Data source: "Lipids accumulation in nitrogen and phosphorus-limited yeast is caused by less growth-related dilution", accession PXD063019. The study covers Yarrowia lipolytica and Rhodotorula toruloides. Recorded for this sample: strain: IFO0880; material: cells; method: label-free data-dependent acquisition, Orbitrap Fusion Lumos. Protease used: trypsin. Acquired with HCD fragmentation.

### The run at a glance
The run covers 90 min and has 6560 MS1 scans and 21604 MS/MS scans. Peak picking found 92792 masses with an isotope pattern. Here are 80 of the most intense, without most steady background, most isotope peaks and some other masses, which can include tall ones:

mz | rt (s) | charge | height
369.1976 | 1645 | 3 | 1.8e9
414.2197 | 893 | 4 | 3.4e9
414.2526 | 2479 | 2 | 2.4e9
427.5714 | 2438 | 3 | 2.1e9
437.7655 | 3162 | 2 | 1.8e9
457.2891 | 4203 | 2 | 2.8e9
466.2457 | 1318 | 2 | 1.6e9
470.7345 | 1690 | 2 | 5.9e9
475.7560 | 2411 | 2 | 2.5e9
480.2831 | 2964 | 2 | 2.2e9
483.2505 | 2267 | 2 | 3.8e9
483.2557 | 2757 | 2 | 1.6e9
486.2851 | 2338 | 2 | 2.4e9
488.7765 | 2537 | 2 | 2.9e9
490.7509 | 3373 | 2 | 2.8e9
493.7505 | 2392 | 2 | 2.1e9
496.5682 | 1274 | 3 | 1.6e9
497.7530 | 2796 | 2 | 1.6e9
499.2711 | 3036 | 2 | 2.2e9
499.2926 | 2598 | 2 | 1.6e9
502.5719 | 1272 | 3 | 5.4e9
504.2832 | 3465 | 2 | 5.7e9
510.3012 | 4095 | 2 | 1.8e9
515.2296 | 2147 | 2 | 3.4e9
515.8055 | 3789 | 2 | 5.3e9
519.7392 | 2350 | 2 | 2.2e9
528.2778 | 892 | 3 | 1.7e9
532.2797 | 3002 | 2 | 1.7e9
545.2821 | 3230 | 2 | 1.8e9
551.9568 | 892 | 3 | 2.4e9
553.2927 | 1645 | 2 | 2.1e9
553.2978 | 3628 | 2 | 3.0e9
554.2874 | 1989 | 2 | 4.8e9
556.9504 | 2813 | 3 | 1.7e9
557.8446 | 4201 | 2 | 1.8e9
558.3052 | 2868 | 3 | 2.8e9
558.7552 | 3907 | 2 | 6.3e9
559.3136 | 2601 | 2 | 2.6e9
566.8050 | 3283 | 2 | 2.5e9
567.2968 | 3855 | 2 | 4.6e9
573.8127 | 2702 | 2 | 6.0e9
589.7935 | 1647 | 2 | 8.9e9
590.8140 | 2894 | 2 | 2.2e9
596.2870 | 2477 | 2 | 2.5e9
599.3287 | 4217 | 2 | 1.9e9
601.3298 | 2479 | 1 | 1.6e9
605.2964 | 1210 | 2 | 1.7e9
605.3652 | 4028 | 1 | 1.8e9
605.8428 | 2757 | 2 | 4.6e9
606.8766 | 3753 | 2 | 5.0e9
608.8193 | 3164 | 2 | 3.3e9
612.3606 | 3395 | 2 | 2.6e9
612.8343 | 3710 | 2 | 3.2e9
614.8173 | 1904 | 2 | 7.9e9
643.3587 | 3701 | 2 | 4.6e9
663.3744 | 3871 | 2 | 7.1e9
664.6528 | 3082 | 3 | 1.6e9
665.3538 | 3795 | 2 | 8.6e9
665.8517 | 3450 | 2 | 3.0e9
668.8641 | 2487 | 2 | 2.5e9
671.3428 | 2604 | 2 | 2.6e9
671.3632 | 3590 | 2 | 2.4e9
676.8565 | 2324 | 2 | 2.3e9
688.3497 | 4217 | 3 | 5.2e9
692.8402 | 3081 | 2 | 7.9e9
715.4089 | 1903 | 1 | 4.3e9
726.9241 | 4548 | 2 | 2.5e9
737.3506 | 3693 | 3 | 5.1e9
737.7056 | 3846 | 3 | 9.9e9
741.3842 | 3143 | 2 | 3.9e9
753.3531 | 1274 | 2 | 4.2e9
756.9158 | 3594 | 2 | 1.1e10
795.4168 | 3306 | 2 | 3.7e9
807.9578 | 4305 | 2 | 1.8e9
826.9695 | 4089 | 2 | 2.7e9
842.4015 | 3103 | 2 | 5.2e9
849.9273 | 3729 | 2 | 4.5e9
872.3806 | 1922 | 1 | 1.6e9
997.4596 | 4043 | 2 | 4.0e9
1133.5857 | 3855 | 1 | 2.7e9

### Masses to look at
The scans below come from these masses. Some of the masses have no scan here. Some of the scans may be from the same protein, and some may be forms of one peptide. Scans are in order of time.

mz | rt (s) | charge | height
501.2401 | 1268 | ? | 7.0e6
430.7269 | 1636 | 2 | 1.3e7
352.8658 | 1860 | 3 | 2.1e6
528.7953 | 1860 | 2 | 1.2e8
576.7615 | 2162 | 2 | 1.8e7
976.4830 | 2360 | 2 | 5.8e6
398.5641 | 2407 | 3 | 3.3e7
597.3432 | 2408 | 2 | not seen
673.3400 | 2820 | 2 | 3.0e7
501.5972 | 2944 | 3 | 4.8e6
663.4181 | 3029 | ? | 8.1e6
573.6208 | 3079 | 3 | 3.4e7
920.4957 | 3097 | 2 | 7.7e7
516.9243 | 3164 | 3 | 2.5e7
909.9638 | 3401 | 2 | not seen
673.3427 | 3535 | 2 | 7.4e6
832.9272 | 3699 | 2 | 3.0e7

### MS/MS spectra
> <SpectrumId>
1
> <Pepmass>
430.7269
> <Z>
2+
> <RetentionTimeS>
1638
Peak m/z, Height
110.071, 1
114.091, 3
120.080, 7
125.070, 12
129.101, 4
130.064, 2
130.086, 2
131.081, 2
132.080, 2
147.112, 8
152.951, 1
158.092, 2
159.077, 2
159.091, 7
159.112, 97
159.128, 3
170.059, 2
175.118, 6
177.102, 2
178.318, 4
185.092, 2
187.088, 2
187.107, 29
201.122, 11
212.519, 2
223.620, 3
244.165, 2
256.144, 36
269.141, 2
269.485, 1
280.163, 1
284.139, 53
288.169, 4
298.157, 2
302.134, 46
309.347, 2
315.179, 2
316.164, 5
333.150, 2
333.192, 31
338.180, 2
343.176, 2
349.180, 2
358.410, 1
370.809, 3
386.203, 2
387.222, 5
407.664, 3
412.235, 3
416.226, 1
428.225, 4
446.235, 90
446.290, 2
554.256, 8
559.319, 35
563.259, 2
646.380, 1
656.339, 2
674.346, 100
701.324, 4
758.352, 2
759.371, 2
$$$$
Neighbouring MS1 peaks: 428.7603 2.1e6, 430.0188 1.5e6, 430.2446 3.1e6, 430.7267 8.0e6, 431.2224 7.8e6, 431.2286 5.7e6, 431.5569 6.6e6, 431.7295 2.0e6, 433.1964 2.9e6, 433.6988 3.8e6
Fragment assignments:
y1: 175.118
y3: 349.180
y4: 446.235
y4^2: 223.620
y5: 559.319
y5^2: 280.163
y6: 674.346
b2: 187.107
b3: 302.134
y1-17: 158.092
y4-18: 428.225
y6-18: 656.339
a2: 159.112
internal PS: 185.092
Proposed sequence: SVDIPSSR
Chance of being right: 0.80

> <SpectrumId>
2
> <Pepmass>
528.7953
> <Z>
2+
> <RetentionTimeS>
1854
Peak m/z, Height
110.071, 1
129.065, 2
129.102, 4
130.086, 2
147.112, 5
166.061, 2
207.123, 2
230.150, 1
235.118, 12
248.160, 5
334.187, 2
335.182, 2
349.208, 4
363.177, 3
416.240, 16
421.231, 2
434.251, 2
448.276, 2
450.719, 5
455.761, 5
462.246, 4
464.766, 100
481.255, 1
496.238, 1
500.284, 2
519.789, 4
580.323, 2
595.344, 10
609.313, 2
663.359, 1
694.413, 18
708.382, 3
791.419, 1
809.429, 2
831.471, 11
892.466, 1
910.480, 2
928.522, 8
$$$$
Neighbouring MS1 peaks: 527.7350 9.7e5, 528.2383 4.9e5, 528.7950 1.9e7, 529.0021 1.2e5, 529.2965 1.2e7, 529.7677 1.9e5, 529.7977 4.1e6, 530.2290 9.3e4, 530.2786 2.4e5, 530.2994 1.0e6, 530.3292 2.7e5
Fragment assignments:
y1: 147.112
y2: 248.160
y3: 349.208
y4: 448.276
y5: 595.344
y6: 694.413
y7: 831.471
y7^2: 416.240
y8: 928.522
y8^2: 464.766
y9^2: 500.284
b2: 129.065
b4: 363.177
b5: 462.246
b6: 609.313
b7: 708.382
b8: 809.429
b9: 910.480
y1-18: 129.102
y1-17: 130.086
y2-18: 230.150
y8-18^2: 455.761
b8-18: 791.419
b9-18: 892.466
a4: 335.182
a5: 434.251
precursor-18^2: 519.789
internal PH-28: 207.123
internal PH: 235.118
internal PHV: 334.187
internal PHVF: 481.255
internal PHVFV: 580.323
imm H: 110.071
Proposed sequence: GAPHVFVTTK
Chance of being right: 0.99

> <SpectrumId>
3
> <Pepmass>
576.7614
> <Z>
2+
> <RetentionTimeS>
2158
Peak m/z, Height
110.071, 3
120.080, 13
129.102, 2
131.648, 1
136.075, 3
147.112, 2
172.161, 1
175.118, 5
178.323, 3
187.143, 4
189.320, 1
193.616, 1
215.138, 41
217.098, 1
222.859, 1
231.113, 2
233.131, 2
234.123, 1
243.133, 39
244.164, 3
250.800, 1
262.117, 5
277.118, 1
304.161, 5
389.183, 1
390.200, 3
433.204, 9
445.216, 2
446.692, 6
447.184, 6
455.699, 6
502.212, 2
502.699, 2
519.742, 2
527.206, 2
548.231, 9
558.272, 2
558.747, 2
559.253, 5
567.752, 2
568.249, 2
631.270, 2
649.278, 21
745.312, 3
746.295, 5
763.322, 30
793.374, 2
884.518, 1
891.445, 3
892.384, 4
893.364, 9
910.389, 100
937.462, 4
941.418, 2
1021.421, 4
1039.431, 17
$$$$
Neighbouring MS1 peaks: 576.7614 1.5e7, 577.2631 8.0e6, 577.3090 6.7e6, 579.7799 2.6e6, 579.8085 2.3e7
Fragment assignments:
y1: 175.118
y2: 304.161
y3: 433.204
y4: 548.231
y5: 649.278
y6: 763.322
y7: 910.389
y7^2: 455.699
y8: 1039.431
b2: 243.133
b3: 390.200
y5-18: 631.270
y6-18: 745.312
y6-17: 746.295
y7-18: 892.384
y7-17: 893.364
y7-18^2: 446.692
y7-17^2: 447.184
y8-18: 1021.421
a2: 215.138
precursor-18^2: 567.752
precursor-17^2: 568.249
internal FN-28: 234.123
internal FN: 262.117
internal EF: 277.118
imm F: 120.080
Proposed sequence: LEFNTDEER
Chance of being right: 0.99

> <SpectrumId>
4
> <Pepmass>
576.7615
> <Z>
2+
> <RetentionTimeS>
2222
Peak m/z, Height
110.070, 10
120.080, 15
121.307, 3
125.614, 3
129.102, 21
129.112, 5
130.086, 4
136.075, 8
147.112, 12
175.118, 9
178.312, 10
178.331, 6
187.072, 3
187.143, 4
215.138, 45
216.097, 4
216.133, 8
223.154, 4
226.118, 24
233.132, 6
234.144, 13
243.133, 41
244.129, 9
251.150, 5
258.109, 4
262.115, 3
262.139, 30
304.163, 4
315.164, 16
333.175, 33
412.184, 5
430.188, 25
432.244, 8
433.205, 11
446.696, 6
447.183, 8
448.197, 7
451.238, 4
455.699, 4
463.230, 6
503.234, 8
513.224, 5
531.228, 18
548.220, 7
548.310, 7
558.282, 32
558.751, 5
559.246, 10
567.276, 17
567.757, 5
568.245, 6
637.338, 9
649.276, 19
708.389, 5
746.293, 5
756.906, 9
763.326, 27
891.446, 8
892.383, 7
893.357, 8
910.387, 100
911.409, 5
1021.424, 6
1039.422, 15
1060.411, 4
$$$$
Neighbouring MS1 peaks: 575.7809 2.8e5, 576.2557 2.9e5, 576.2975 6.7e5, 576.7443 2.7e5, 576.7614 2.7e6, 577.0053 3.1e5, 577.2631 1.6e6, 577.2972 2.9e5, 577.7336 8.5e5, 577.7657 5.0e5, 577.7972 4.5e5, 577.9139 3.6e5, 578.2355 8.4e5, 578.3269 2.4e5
Same precursor as scan 3. The peaks in common include scan 3's y1, y2, y3, y5, y6, y7, y7^2 and y8.
Fragment assignments:
y1: 175.118
y2: 304.163
y3: 433.205
y5: 649.276
y6: 763.326
y7: 910.387
y7^2: 455.699
y8: 1039.422
b2: 243.133
y6-17: 746.293
y7-18: 892.383
y7-17: 893.357
y7-18^2: 446.696
y7-17^2: 447.183
y8-18: 1021.424
a2: 215.138
precursor-18^2: 567.757
precursor-17^2: 568.245
internal NT: 216.097
internal FN: 262.115
imm F: 120.080
imm R: 129.112
Proposed sequence: LEFNTDEER
Chance of being right: 0.99

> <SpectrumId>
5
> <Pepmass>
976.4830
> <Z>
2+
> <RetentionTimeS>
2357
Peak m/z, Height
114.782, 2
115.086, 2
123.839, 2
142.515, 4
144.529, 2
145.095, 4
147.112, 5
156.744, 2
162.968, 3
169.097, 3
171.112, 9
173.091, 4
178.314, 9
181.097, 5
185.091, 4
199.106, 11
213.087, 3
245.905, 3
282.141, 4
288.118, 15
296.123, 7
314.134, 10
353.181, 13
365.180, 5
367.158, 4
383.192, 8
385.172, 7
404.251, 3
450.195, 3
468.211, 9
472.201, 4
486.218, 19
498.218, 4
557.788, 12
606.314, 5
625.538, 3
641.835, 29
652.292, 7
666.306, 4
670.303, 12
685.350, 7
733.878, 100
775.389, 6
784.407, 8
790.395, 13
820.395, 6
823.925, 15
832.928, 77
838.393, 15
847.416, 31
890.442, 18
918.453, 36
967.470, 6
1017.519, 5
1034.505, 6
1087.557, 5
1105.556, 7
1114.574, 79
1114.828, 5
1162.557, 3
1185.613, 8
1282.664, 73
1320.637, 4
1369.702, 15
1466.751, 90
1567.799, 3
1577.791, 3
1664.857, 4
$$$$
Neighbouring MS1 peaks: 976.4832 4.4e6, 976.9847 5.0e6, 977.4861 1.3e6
Fragment assignments:
y1: 147.112
y4: 404.251
y6: 606.314
y8: 790.395
y9: 847.416
y10: 918.453
y11: 1017.519
y12: 1114.574
y12^2: 557.788
y13: 1185.613
y14: 1282.664
y14^2: 641.835
y15: 1369.702
y15^2: 685.350
y16: 1466.751
y16^2: 733.878
y17: 1567.799
y17^2: 784.407
y18: 1664.857
y18^2: 832.928
y19^2: 890.442
b2: 173.091
b3: 288.118
b4: 385.172
b5: 486.218
b7: 670.303
b9: 838.393
b11: 1034.505
b12: 1105.556
y17-18^2: 775.389
y18-18^2: 823.925
b4-18: 367.158
b5-18: 468.211
b7-18: 652.292
a2: 145.095
precursor-18^2: 967.470
internal PA: 169.097
internal VA: 171.112
internal PT-18: 181.097
internal PS: 185.091
internal PT: 199.106
internal DP: 213.087
internal DPT-18: 296.123
internal DPT: 314.134
internal PSPA: 353.181
internal PTPS: 383.192
Proposed sequence: TADPTPSPAPVAGPSDSSAVK
Chance of being right: 0.99

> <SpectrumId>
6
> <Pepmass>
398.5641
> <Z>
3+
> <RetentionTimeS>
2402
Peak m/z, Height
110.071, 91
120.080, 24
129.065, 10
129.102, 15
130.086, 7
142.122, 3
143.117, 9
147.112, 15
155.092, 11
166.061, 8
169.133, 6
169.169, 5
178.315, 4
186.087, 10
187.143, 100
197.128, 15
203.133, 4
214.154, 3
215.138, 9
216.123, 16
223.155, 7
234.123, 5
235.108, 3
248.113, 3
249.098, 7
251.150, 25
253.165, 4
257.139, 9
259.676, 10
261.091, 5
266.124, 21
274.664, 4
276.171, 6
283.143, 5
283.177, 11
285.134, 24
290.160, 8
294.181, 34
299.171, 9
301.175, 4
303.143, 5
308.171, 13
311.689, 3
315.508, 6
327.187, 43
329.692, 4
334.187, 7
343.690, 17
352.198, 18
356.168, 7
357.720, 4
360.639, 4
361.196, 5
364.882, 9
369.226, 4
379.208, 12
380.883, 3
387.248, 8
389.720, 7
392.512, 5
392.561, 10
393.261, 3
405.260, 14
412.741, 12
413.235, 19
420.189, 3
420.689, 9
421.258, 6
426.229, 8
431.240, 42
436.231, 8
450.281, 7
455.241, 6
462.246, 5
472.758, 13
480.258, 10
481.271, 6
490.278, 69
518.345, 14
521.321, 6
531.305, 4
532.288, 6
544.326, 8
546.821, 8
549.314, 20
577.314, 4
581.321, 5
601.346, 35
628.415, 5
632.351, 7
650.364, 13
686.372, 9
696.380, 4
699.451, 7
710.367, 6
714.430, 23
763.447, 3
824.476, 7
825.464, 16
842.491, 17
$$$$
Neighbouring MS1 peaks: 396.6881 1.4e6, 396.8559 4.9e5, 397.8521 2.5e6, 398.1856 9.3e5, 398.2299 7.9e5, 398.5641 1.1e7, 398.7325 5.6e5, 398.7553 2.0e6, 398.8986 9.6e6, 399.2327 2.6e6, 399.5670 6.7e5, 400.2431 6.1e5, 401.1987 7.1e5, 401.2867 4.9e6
Fragment assignments:
y1: 147.112
y2: 294.181
y3: 431.240
y3^2: 216.123
y4: 544.326
y5: 601.346
y5^2: 301.175
y6: 714.430
y6^2: 357.720
y7: 842.491
y8^2: 490.278
y8^3: 327.187
y9^2: 546.821
y9^3: 364.882
b2: 215.138
b3: 352.198
b4: 480.258
b6: 650.364
b7: 763.447
y1-18: 129.102
y1-17: 130.086
y2-18: 276.171
y7-17: 825.464
y7-17^2: 413.235
b2-18: 197.128
b3-18: 334.187
b4-18: 462.246
b6-18: 632.351
a2: 187.143
precursor-18^3: 392.561
internal LH-28: 223.155
internal LH: 251.150
internal HF-28: 257.139
internal HQ: 266.124
internal HF: 285.134
internal QLG: 299.171
internal GIH: 308.171
internal LHQ: 379.208
internal LGIH: 421.258
internal HQLG: 436.231
internal GIHF: 455.241
imm H: 110.071
imm F: 120.080
Proposed sequence: TLHQLGIHFK
Chance of being right: 0.99

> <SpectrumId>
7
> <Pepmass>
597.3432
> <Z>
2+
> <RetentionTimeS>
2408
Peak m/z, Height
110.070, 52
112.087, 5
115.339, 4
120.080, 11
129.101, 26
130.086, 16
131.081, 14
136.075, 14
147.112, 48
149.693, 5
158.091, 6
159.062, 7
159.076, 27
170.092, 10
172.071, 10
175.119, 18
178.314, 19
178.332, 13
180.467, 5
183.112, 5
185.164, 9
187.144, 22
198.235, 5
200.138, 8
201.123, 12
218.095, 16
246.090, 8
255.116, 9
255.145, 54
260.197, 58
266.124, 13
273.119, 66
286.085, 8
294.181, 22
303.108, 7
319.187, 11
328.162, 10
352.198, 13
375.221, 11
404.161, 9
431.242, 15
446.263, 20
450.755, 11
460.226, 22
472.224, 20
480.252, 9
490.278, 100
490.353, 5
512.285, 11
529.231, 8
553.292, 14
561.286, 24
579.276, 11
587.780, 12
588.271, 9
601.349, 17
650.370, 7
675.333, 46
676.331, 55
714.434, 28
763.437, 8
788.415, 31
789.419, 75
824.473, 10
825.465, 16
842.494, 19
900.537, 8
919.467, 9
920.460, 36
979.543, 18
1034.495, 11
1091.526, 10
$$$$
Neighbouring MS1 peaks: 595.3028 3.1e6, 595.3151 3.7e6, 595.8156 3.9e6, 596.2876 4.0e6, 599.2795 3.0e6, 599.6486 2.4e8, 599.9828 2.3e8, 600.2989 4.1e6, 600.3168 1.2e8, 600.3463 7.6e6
Same neutral mass as scan 6, at another charge and at about the same time. Recurring here: scan 6's b7, y1, y2, y3, y5, y6, y7 and y8^2.
Fragment assignments:
y1: 147.112
y2: 294.181
y3: 431.242
y5: 601.349
y6: 714.434
y7: 842.494
y8: 979.543
y8^2: 490.278
b3: 352.198
b4: 480.252
b6: 650.370
b7: 763.437
b8^2: 450.755
y1-18: 129.101
y1-17: 130.086
y7-17: 825.465
a2: 187.144
imm H: 110.070
imm F: 120.080
Proposed sequence: TLHQLGIHFK
Chance of being right: 0.99

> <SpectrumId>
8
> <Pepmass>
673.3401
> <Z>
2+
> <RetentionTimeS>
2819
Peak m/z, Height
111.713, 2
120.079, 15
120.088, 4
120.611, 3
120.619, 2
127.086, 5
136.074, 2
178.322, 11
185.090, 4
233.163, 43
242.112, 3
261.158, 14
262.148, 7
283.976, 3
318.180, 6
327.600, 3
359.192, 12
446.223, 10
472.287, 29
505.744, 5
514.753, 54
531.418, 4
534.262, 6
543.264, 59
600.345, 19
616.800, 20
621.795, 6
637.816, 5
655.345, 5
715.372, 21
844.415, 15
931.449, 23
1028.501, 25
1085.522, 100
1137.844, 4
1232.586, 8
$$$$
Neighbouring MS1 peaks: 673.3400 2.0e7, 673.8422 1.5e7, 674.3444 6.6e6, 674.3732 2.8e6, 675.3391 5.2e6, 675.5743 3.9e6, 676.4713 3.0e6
Fragment assignments:
y2: 262.148
y4: 472.287
y5: 600.345
y6: 715.372
y7: 844.415
y8: 931.449
y9: 1028.501
y9^2: 514.753
y10: 1085.522
y10^2: 543.264
y11: 1232.586
y11^2: 616.800
b2: 261.158
b3: 318.180
y9-18^2: 505.744
y10-18^2: 534.262
a2: 233.163
internal PS: 185.090
internal GPS: 242.112
imm F: 120.079
Proposed sequence: IFGPSEDQPISR
Chance of being right: 0.50
Could also be: IFGPSEDQPLSR (confidence 0.50)

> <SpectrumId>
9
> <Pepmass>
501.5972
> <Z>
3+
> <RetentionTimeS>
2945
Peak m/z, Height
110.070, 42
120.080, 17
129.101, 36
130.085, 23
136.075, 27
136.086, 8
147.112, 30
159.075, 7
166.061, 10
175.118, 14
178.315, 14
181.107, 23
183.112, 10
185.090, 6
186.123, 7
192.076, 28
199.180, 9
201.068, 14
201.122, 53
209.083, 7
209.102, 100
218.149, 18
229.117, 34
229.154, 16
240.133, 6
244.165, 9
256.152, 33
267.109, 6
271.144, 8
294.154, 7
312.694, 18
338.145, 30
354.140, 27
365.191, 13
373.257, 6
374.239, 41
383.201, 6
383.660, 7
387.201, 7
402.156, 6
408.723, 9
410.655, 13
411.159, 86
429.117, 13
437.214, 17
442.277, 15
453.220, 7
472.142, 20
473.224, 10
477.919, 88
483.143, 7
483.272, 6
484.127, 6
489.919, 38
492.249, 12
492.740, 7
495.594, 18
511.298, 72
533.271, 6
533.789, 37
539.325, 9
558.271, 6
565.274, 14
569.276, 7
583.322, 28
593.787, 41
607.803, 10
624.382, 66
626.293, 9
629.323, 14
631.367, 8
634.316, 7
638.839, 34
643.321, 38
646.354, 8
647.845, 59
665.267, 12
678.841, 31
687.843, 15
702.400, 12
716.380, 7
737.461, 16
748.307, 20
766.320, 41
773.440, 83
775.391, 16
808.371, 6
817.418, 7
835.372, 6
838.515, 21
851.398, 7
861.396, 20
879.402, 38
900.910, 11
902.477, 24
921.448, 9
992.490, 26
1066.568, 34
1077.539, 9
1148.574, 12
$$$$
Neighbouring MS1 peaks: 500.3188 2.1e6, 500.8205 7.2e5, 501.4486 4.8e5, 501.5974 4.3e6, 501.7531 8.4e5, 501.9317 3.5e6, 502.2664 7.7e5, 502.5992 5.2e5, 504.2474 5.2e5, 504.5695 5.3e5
Fragment assignments:
y1: 147.112
y2: 218.149
y4: 374.239
y5: 511.298
y5^2: 256.152
y6: 624.382
y6^2: 312.694
y7: 737.461
y8: 838.515
y9: 1066.568
y9^2: 533.789
y10^2: 583.322
y11^2: 647.845
y12^2: 716.380
y12^3: 477.919
b2: 209.102
b3: 338.145
b4: 437.214
b5: 665.267
b6: 766.320
b6^2: 383.660
b7: 879.402
b8: 992.490
b9^2: 565.274
b10^2: 593.787
b11^2: 643.321
b12^2: 678.841
y1-18: 129.101
y1-17: 130.085
y2-17: 201.122
y11-18^2: 638.839
b6-18: 748.307
b7-18: 861.396
b11-18^2: 634.316
a2: 181.107
precursor-18^3: 495.594
internal EV: 229.117
internal HE: 267.109
internal HGV: 294.154
internal HGVA: 365.191
imm H: 110.070
Proposed sequence: AHEVC[Nethylmaleimide]TLLHGVAK
Chance of being right: 0.99

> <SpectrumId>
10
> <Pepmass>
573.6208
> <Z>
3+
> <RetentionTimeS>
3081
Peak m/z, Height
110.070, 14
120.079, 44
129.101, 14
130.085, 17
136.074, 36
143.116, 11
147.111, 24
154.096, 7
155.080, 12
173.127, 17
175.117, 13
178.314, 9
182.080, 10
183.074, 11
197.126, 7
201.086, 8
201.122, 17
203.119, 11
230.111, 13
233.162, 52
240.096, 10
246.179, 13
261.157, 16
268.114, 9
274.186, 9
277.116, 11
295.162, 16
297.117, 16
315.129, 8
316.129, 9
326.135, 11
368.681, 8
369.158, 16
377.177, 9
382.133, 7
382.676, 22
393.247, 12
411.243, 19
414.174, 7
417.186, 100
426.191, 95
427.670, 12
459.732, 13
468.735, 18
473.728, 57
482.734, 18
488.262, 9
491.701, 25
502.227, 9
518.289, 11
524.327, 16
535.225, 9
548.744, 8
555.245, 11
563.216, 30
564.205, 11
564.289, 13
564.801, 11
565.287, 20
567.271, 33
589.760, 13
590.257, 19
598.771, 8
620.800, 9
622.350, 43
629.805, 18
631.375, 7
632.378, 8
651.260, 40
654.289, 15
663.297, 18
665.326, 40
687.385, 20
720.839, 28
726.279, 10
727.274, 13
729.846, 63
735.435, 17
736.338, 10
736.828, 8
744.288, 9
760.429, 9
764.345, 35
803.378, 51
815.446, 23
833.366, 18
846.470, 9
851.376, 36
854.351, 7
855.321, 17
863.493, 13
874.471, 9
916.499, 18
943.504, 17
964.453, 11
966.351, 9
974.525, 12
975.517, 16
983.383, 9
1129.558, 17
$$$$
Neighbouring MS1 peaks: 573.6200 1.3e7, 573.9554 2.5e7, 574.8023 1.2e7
Fragment assignments:
y1: 175.117
y2: 274.186
y3: 411.243
y4: 524.327
y5: 687.385
y6: 815.446
y7: 943.504
y9: 1129.558
y9^2: 565.287
y10^2: 629.805
y11^2: 665.326
y12^2: 729.846
y13^2: 803.378
b2: 261.157
y10-18^2: 620.800
y12-18^2: 720.839
b13-17^2: 764.345
a2: 233.162
internal GEQ-18: 297.117
internal GEQ: 315.129
imm H: 110.070
imm F: 120.079
imm Y: 136.074
Proposed sequence: IFEAEGEQQYLHVR
Chance of being right: 0.99

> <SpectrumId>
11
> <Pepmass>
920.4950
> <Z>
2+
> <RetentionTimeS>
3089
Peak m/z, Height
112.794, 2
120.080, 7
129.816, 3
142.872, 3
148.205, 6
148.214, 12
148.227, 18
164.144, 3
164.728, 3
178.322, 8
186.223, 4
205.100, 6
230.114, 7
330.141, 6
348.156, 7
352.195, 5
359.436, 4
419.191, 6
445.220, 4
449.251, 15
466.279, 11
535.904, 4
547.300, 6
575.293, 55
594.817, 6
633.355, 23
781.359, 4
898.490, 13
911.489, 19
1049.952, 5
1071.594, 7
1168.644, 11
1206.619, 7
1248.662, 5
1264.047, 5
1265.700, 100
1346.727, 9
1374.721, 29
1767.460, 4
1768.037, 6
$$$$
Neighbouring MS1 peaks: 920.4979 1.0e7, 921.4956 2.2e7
Fragment assignments:
y4: 466.279
y11: 1071.594
y12: 1168.644
y13: 1265.700
y13^2: 633.355
b3: 348.156
b4: 419.191
b5: 575.293
b12: 1206.619
b14: 1374.721
y3-17: 352.195
y4-17: 449.251
y13-17: 1248.662
b3-18: 330.141
b12-18^2: 594.817
a5: 547.300
a14: 1346.727
precursor-18^2: 911.489
imm F: 120.080
Proposed sequence: [Acetyl]-ASFARPPPPATAPAPPPR
Chance of being right: 0.90

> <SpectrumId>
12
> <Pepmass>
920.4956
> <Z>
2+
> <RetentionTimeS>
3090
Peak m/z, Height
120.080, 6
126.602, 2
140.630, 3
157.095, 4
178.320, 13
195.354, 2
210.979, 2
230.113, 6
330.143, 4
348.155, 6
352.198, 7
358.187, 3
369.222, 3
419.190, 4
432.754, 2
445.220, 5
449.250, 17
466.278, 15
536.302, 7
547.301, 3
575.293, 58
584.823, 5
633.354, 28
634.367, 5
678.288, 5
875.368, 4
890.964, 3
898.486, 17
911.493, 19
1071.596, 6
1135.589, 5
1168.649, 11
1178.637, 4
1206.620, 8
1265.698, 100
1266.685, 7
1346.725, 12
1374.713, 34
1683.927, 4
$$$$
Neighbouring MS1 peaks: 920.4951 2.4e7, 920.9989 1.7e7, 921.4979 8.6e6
Same precursor as scan 11 and at about the same time. Recurring here: scan 11's b5, b12, b14, y4, y11, y12, y13 and y13^2.
Fragment assignments:
y3: 369.222
y4: 466.278
y6: 634.367
y11: 1071.596
y11^2: 536.302
y12: 1168.649
y12^2: 584.823
y13: 1265.698
y13^2: 633.354
b3: 348.155
b4: 419.190
b5: 575.293
b11: 1135.589
b12: 1206.620
b14: 1374.713
y3-17: 352.198
y4-17: 449.250
b3-18: 330.143
a5: 547.301
a12: 1178.637
a14: 1346.725
precursor-18^2: 911.493
imm F: 120.080
Proposed sequence: [Acetyl]-ASFARPPPPATAPAPPPR
Chance of being right: 0.99

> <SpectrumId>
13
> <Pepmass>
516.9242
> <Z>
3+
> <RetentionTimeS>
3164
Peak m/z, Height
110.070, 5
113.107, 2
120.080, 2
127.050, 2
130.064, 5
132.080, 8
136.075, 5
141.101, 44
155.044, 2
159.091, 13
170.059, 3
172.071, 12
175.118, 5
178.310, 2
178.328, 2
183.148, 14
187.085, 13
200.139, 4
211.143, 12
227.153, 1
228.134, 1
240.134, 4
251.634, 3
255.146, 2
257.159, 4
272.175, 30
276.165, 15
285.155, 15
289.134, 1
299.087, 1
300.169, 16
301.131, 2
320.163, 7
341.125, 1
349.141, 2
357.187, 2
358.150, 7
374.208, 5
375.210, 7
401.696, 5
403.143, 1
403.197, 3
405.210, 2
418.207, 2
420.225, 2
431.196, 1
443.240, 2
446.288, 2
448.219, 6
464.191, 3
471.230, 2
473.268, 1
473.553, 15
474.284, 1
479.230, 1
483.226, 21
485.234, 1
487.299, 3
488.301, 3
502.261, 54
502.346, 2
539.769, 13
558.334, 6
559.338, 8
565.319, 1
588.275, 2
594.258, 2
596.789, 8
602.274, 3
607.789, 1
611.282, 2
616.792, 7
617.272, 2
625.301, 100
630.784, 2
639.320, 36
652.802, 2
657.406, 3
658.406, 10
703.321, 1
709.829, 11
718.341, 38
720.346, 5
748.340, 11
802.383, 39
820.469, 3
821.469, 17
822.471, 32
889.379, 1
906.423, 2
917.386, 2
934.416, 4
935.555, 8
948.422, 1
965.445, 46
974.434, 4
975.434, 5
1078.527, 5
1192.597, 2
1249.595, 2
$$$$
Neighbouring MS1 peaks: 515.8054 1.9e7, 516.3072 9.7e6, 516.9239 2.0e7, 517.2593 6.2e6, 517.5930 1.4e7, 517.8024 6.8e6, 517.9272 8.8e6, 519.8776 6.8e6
Fragment assignments:
y1: 175.118
y2: 276.165
y3: 405.210
y4: 502.261
y4^2: 251.634
y5: 639.320
y5^2: 320.163
y6: 802.383
y6^2: 401.696
y7: 965.445
y7^2: 483.226
y8: 1078.527
y8^2: 539.769
y9^2: 596.789
y10: 1249.595
y10^2: 625.301
y11^2: 718.341
y11^3: 479.230
b2: 300.169
b3: 357.187
b4: 471.230
y4-17: 485.234
y7-17: 948.422
y9-17^2: 588.275
y10-17^2: 616.792
y11-17^2: 709.829
a2: 272.175
a4: 443.240
internal GN: 172.071
internal NI-28: 200.139
internal NI: 228.134
internal GNI: 285.155
internal YH: 301.131
internal WGN: 358.150
internal GNIY: 448.219
internal YYH: 464.191
imm H: 110.070
imm Y: 136.075
imm W: 159.091
Proposed sequence: LWGNIYYHPETR
Chance of being right: 0.99

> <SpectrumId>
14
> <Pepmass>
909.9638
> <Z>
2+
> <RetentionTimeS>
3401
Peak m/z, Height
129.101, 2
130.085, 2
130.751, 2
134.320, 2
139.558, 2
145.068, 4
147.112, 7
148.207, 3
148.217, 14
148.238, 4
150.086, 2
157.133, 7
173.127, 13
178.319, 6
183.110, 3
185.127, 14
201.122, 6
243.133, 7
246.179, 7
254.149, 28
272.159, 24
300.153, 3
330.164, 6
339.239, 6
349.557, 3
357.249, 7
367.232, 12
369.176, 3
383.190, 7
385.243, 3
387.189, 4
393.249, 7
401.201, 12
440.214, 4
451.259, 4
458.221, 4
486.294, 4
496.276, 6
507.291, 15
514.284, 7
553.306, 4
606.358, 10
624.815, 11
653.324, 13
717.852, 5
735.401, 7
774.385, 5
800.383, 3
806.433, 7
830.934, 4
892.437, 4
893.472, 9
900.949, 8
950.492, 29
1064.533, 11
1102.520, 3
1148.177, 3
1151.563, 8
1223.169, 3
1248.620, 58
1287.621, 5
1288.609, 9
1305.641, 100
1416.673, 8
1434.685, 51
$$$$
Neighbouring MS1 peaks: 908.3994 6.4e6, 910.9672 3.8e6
Fragment assignments:
y1: 147.112
y2: 246.179
y3: 393.249
y4: 507.291
y5: 606.358
y6: 735.401
y7: 806.433
y8: 893.472
y9: 950.492
y10: 1064.533
y11: 1151.563
y12: 1248.620
y12^2: 624.815
y13: 1305.641
y13^2: 653.324
y14: 1434.685
y14^2: 717.852
y15^2: 774.385
b2: 185.127
b3: 272.159
b4: 385.243
b5: 514.284
y1-18: 129.101
y1-17: 130.085
y13-18: 1287.621
y13-17: 1288.609
y14-18: 1416.673
b3-18: 254.149
b4-18: 367.232
b5-18: 496.276
a2: 157.133
a4: 357.249
a5: 486.294
precursor-18^2: 900.949
internal SI-28: 173.127
internal SI: 201.122
internal IE: 243.133
internal IEG: 300.153
internal SIE: 330.164
internal SIEG: 387.189
internal ASIE: 401.201
Proposed sequence: IASIEGPSNGSAEVNFVK
Chance of being right: 0.99

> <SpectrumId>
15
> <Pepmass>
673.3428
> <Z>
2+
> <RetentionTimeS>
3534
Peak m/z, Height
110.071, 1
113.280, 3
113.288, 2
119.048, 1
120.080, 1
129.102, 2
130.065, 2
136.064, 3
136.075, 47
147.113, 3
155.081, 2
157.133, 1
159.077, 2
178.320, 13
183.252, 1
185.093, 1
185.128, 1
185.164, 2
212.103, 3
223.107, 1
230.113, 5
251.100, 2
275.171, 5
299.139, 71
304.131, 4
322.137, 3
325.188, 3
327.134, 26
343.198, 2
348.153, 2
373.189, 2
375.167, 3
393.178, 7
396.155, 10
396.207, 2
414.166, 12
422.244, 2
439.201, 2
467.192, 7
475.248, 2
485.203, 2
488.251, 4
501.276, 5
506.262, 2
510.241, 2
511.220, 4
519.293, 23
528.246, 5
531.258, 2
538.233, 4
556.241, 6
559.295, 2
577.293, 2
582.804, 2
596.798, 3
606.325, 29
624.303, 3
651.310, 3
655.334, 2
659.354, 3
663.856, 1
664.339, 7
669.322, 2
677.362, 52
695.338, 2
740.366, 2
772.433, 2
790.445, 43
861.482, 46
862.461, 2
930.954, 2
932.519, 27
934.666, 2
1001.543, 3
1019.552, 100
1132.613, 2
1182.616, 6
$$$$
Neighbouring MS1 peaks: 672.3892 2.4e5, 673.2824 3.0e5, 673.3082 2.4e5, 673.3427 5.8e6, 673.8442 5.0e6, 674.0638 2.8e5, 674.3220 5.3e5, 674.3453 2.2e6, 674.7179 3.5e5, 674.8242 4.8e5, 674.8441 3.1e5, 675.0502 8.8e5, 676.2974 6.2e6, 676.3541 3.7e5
Fragment assignments:
y1: 147.113
y3: 275.171
y4: 422.244
y5: 519.293
y6: 606.325
y7: 677.362
y8: 790.445
y9: 861.482
y10: 932.519
y11: 1019.552
y12: 1182.616
b2: 327.134
b3: 414.166
b4: 485.203
b5: 556.241
b6: 669.322
b7: 740.366
y1-18: 129.102
y7-18: 659.354
y8-18: 772.433
y11-18: 1001.543
y11-18^2: 501.276
y12-18^2: 582.804
b3-18: 396.155
b4-18: 467.192
b5-18: 538.233
b6-18: 651.310
a2: 299.139
a5: 528.246
precursor-18^2: 664.339
internal AL-28: 157.133
internal SA: 159.077
internal SP: 185.093
internal AL: 185.128
internal SAA-18: 212.103
internal SAA: 230.113
internal YSA-18: 304.131
internal YSA: 322.137
internal SAAL: 343.198
internal PFGA: 373.189
internal YSAA: 393.178
imm F: 120.080
imm Y: 136.075
Proposed sequence: YYSAALASPFGAK
Chance of being right: 0.99

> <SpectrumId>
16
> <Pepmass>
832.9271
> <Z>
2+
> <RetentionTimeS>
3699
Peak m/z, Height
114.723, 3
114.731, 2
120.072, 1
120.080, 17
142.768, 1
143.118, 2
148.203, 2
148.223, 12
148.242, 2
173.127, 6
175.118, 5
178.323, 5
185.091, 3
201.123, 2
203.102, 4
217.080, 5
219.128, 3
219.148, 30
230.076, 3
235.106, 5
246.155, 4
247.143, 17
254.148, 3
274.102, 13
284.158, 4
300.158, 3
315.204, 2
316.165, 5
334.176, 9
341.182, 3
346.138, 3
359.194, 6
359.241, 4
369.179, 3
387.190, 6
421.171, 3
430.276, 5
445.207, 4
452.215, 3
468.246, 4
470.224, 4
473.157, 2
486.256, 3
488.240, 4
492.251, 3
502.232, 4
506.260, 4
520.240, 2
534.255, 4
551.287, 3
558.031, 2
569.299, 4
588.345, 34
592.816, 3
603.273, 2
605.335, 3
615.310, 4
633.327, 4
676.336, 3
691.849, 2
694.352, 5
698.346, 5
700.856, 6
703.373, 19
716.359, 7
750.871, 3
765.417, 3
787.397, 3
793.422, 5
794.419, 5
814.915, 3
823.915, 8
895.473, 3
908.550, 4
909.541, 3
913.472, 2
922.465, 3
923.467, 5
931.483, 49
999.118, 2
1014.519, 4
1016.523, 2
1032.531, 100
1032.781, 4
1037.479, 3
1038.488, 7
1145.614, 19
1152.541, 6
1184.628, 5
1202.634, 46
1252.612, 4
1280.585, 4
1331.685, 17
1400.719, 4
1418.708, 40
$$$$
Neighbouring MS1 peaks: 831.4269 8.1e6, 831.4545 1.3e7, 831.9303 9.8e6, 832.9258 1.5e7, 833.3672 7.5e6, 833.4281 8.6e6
Fragment assignments:
y1: 175.118
y2: 246.155
y3: 359.241
y4: 430.276
y6: 588.345
y7: 703.373
y9: 931.483
y10: 1032.531
y11: 1145.614
y12: 1202.634
y13: 1331.685
y14: 1418.708
b2: 247.143
b3: 334.176
b5: 520.240
b6: 633.327
y9-18: 913.472
y10-18: 1014.519
y12-18: 1184.628
y12-18^2: 592.816
y14-18^2: 700.856
b3-18: 316.165
b4-18: 445.207
b5-18: 502.232
b6-18: 615.310
b7-18: 716.359
a2: 219.148
precursor-18^2: 823.915
internal TV-28: 173.127
internal TV: 201.123
internal SE: 217.080
internal FS: 235.106
internal SEG: 274.102
internal SEGL: 387.190
internal FSEG: 421.171
imm F: 120.080
Proposed sequence: VFSEGLTVEDGTALAR
Chance of being right: 0.99

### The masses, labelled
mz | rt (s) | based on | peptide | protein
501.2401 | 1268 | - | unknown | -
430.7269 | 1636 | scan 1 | SVDIPSSR (uncertain) | phosphatidate phosphatase (A0A0K3C714), if the peptide is right
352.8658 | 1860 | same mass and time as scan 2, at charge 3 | GAPHVFVTTK | 5-oxoprolinase (A0A2T0A2F7)
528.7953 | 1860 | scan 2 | GAPHVFVTTK | 5-oxoprolinase (A0A2T0A2F7)
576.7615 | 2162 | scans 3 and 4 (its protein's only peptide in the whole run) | LEFNTDEER | BY PROTMAP: gi|647394422|emb|CDR35651.1| RHTO0S01e04082g1_1 [Rhodosporidium toruloides] (A0A0K3CKK7) (rests on one peptide)
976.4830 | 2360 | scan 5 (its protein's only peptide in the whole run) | TADPTPSPAPVAGPSDSSAVK | TATA-binding protein-associated factor mot1 (A0A2T0AIX6) (rests on one peptide)
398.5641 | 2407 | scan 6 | TLHQLGIHFK | P-loop containing nucleoside triphosphate hydrolase protein (A0A0K3CR32)
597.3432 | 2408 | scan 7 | TLHQLGIHFK | P-loop containing nucleoside triphosphate hydrolase protein (A0A0K3CR32)
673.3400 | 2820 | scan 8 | IFGPSEDQPISR (I or L uncertain) | 5-oxoprolinase (A0A2T0A2F7)
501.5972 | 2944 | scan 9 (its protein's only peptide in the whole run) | AHEVC[Nethylmaleimide]TLLHGVAK | mRNA transport regulator 3 (A0A0K3CCZ3) (rests on one peptide)
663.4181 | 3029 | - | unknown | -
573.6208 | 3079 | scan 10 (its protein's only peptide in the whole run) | IFEAEGEQQYLHVR | alcohol dehydrogenase (A0A0K3CGK2) (rests on one peptide)
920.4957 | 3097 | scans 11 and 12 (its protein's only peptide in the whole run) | [Acetyl]-ASFARPPPPATAPAPPPR | RHTO0S02e13102g1_1 (A0A061AIA6) (rests on one peptide)
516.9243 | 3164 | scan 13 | LWGNIYYHPETR | P-loop containing nucleoside triphosphate hydrolase protein (A0A0K3CR32)
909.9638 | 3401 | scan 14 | IASIEGPSNGSAEVNFVK | RHTO0S06e07778g2_1 (A0A061AW83)
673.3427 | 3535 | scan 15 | YYSAALASPFGAK | RHTO0S06e07778g2_1 (A0A061AW83)
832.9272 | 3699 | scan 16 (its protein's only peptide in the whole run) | VFSEGLTVEDGTALAR | dolichol kinase (A0A0K3C7Z9) (rests on one peptide)

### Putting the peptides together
- Scans 2 and 8: 2 peptides of 5-oxoprolinase (AAT19DRAFT_9537, A0A2T0A2F7). These scans cover residues 104-113 and 446-457 of its 761 residues.
- Scans 6, 7 and 13: 2 peptides of P-loop containing nucleoside triphosphate hydrolase protein (FGENESH: predicted gene_11.23, A0A0K3CR32). These scans cover residues 353-364 and 404-413 of its 980 residues.
- Scans 14 and 15: 2 peptides of RHTO0S06e07778g2_1 (RHTO0S_06e07778g, A0A061AW83). These scans cover residues 37-54 and 196-208 of its 293 residues.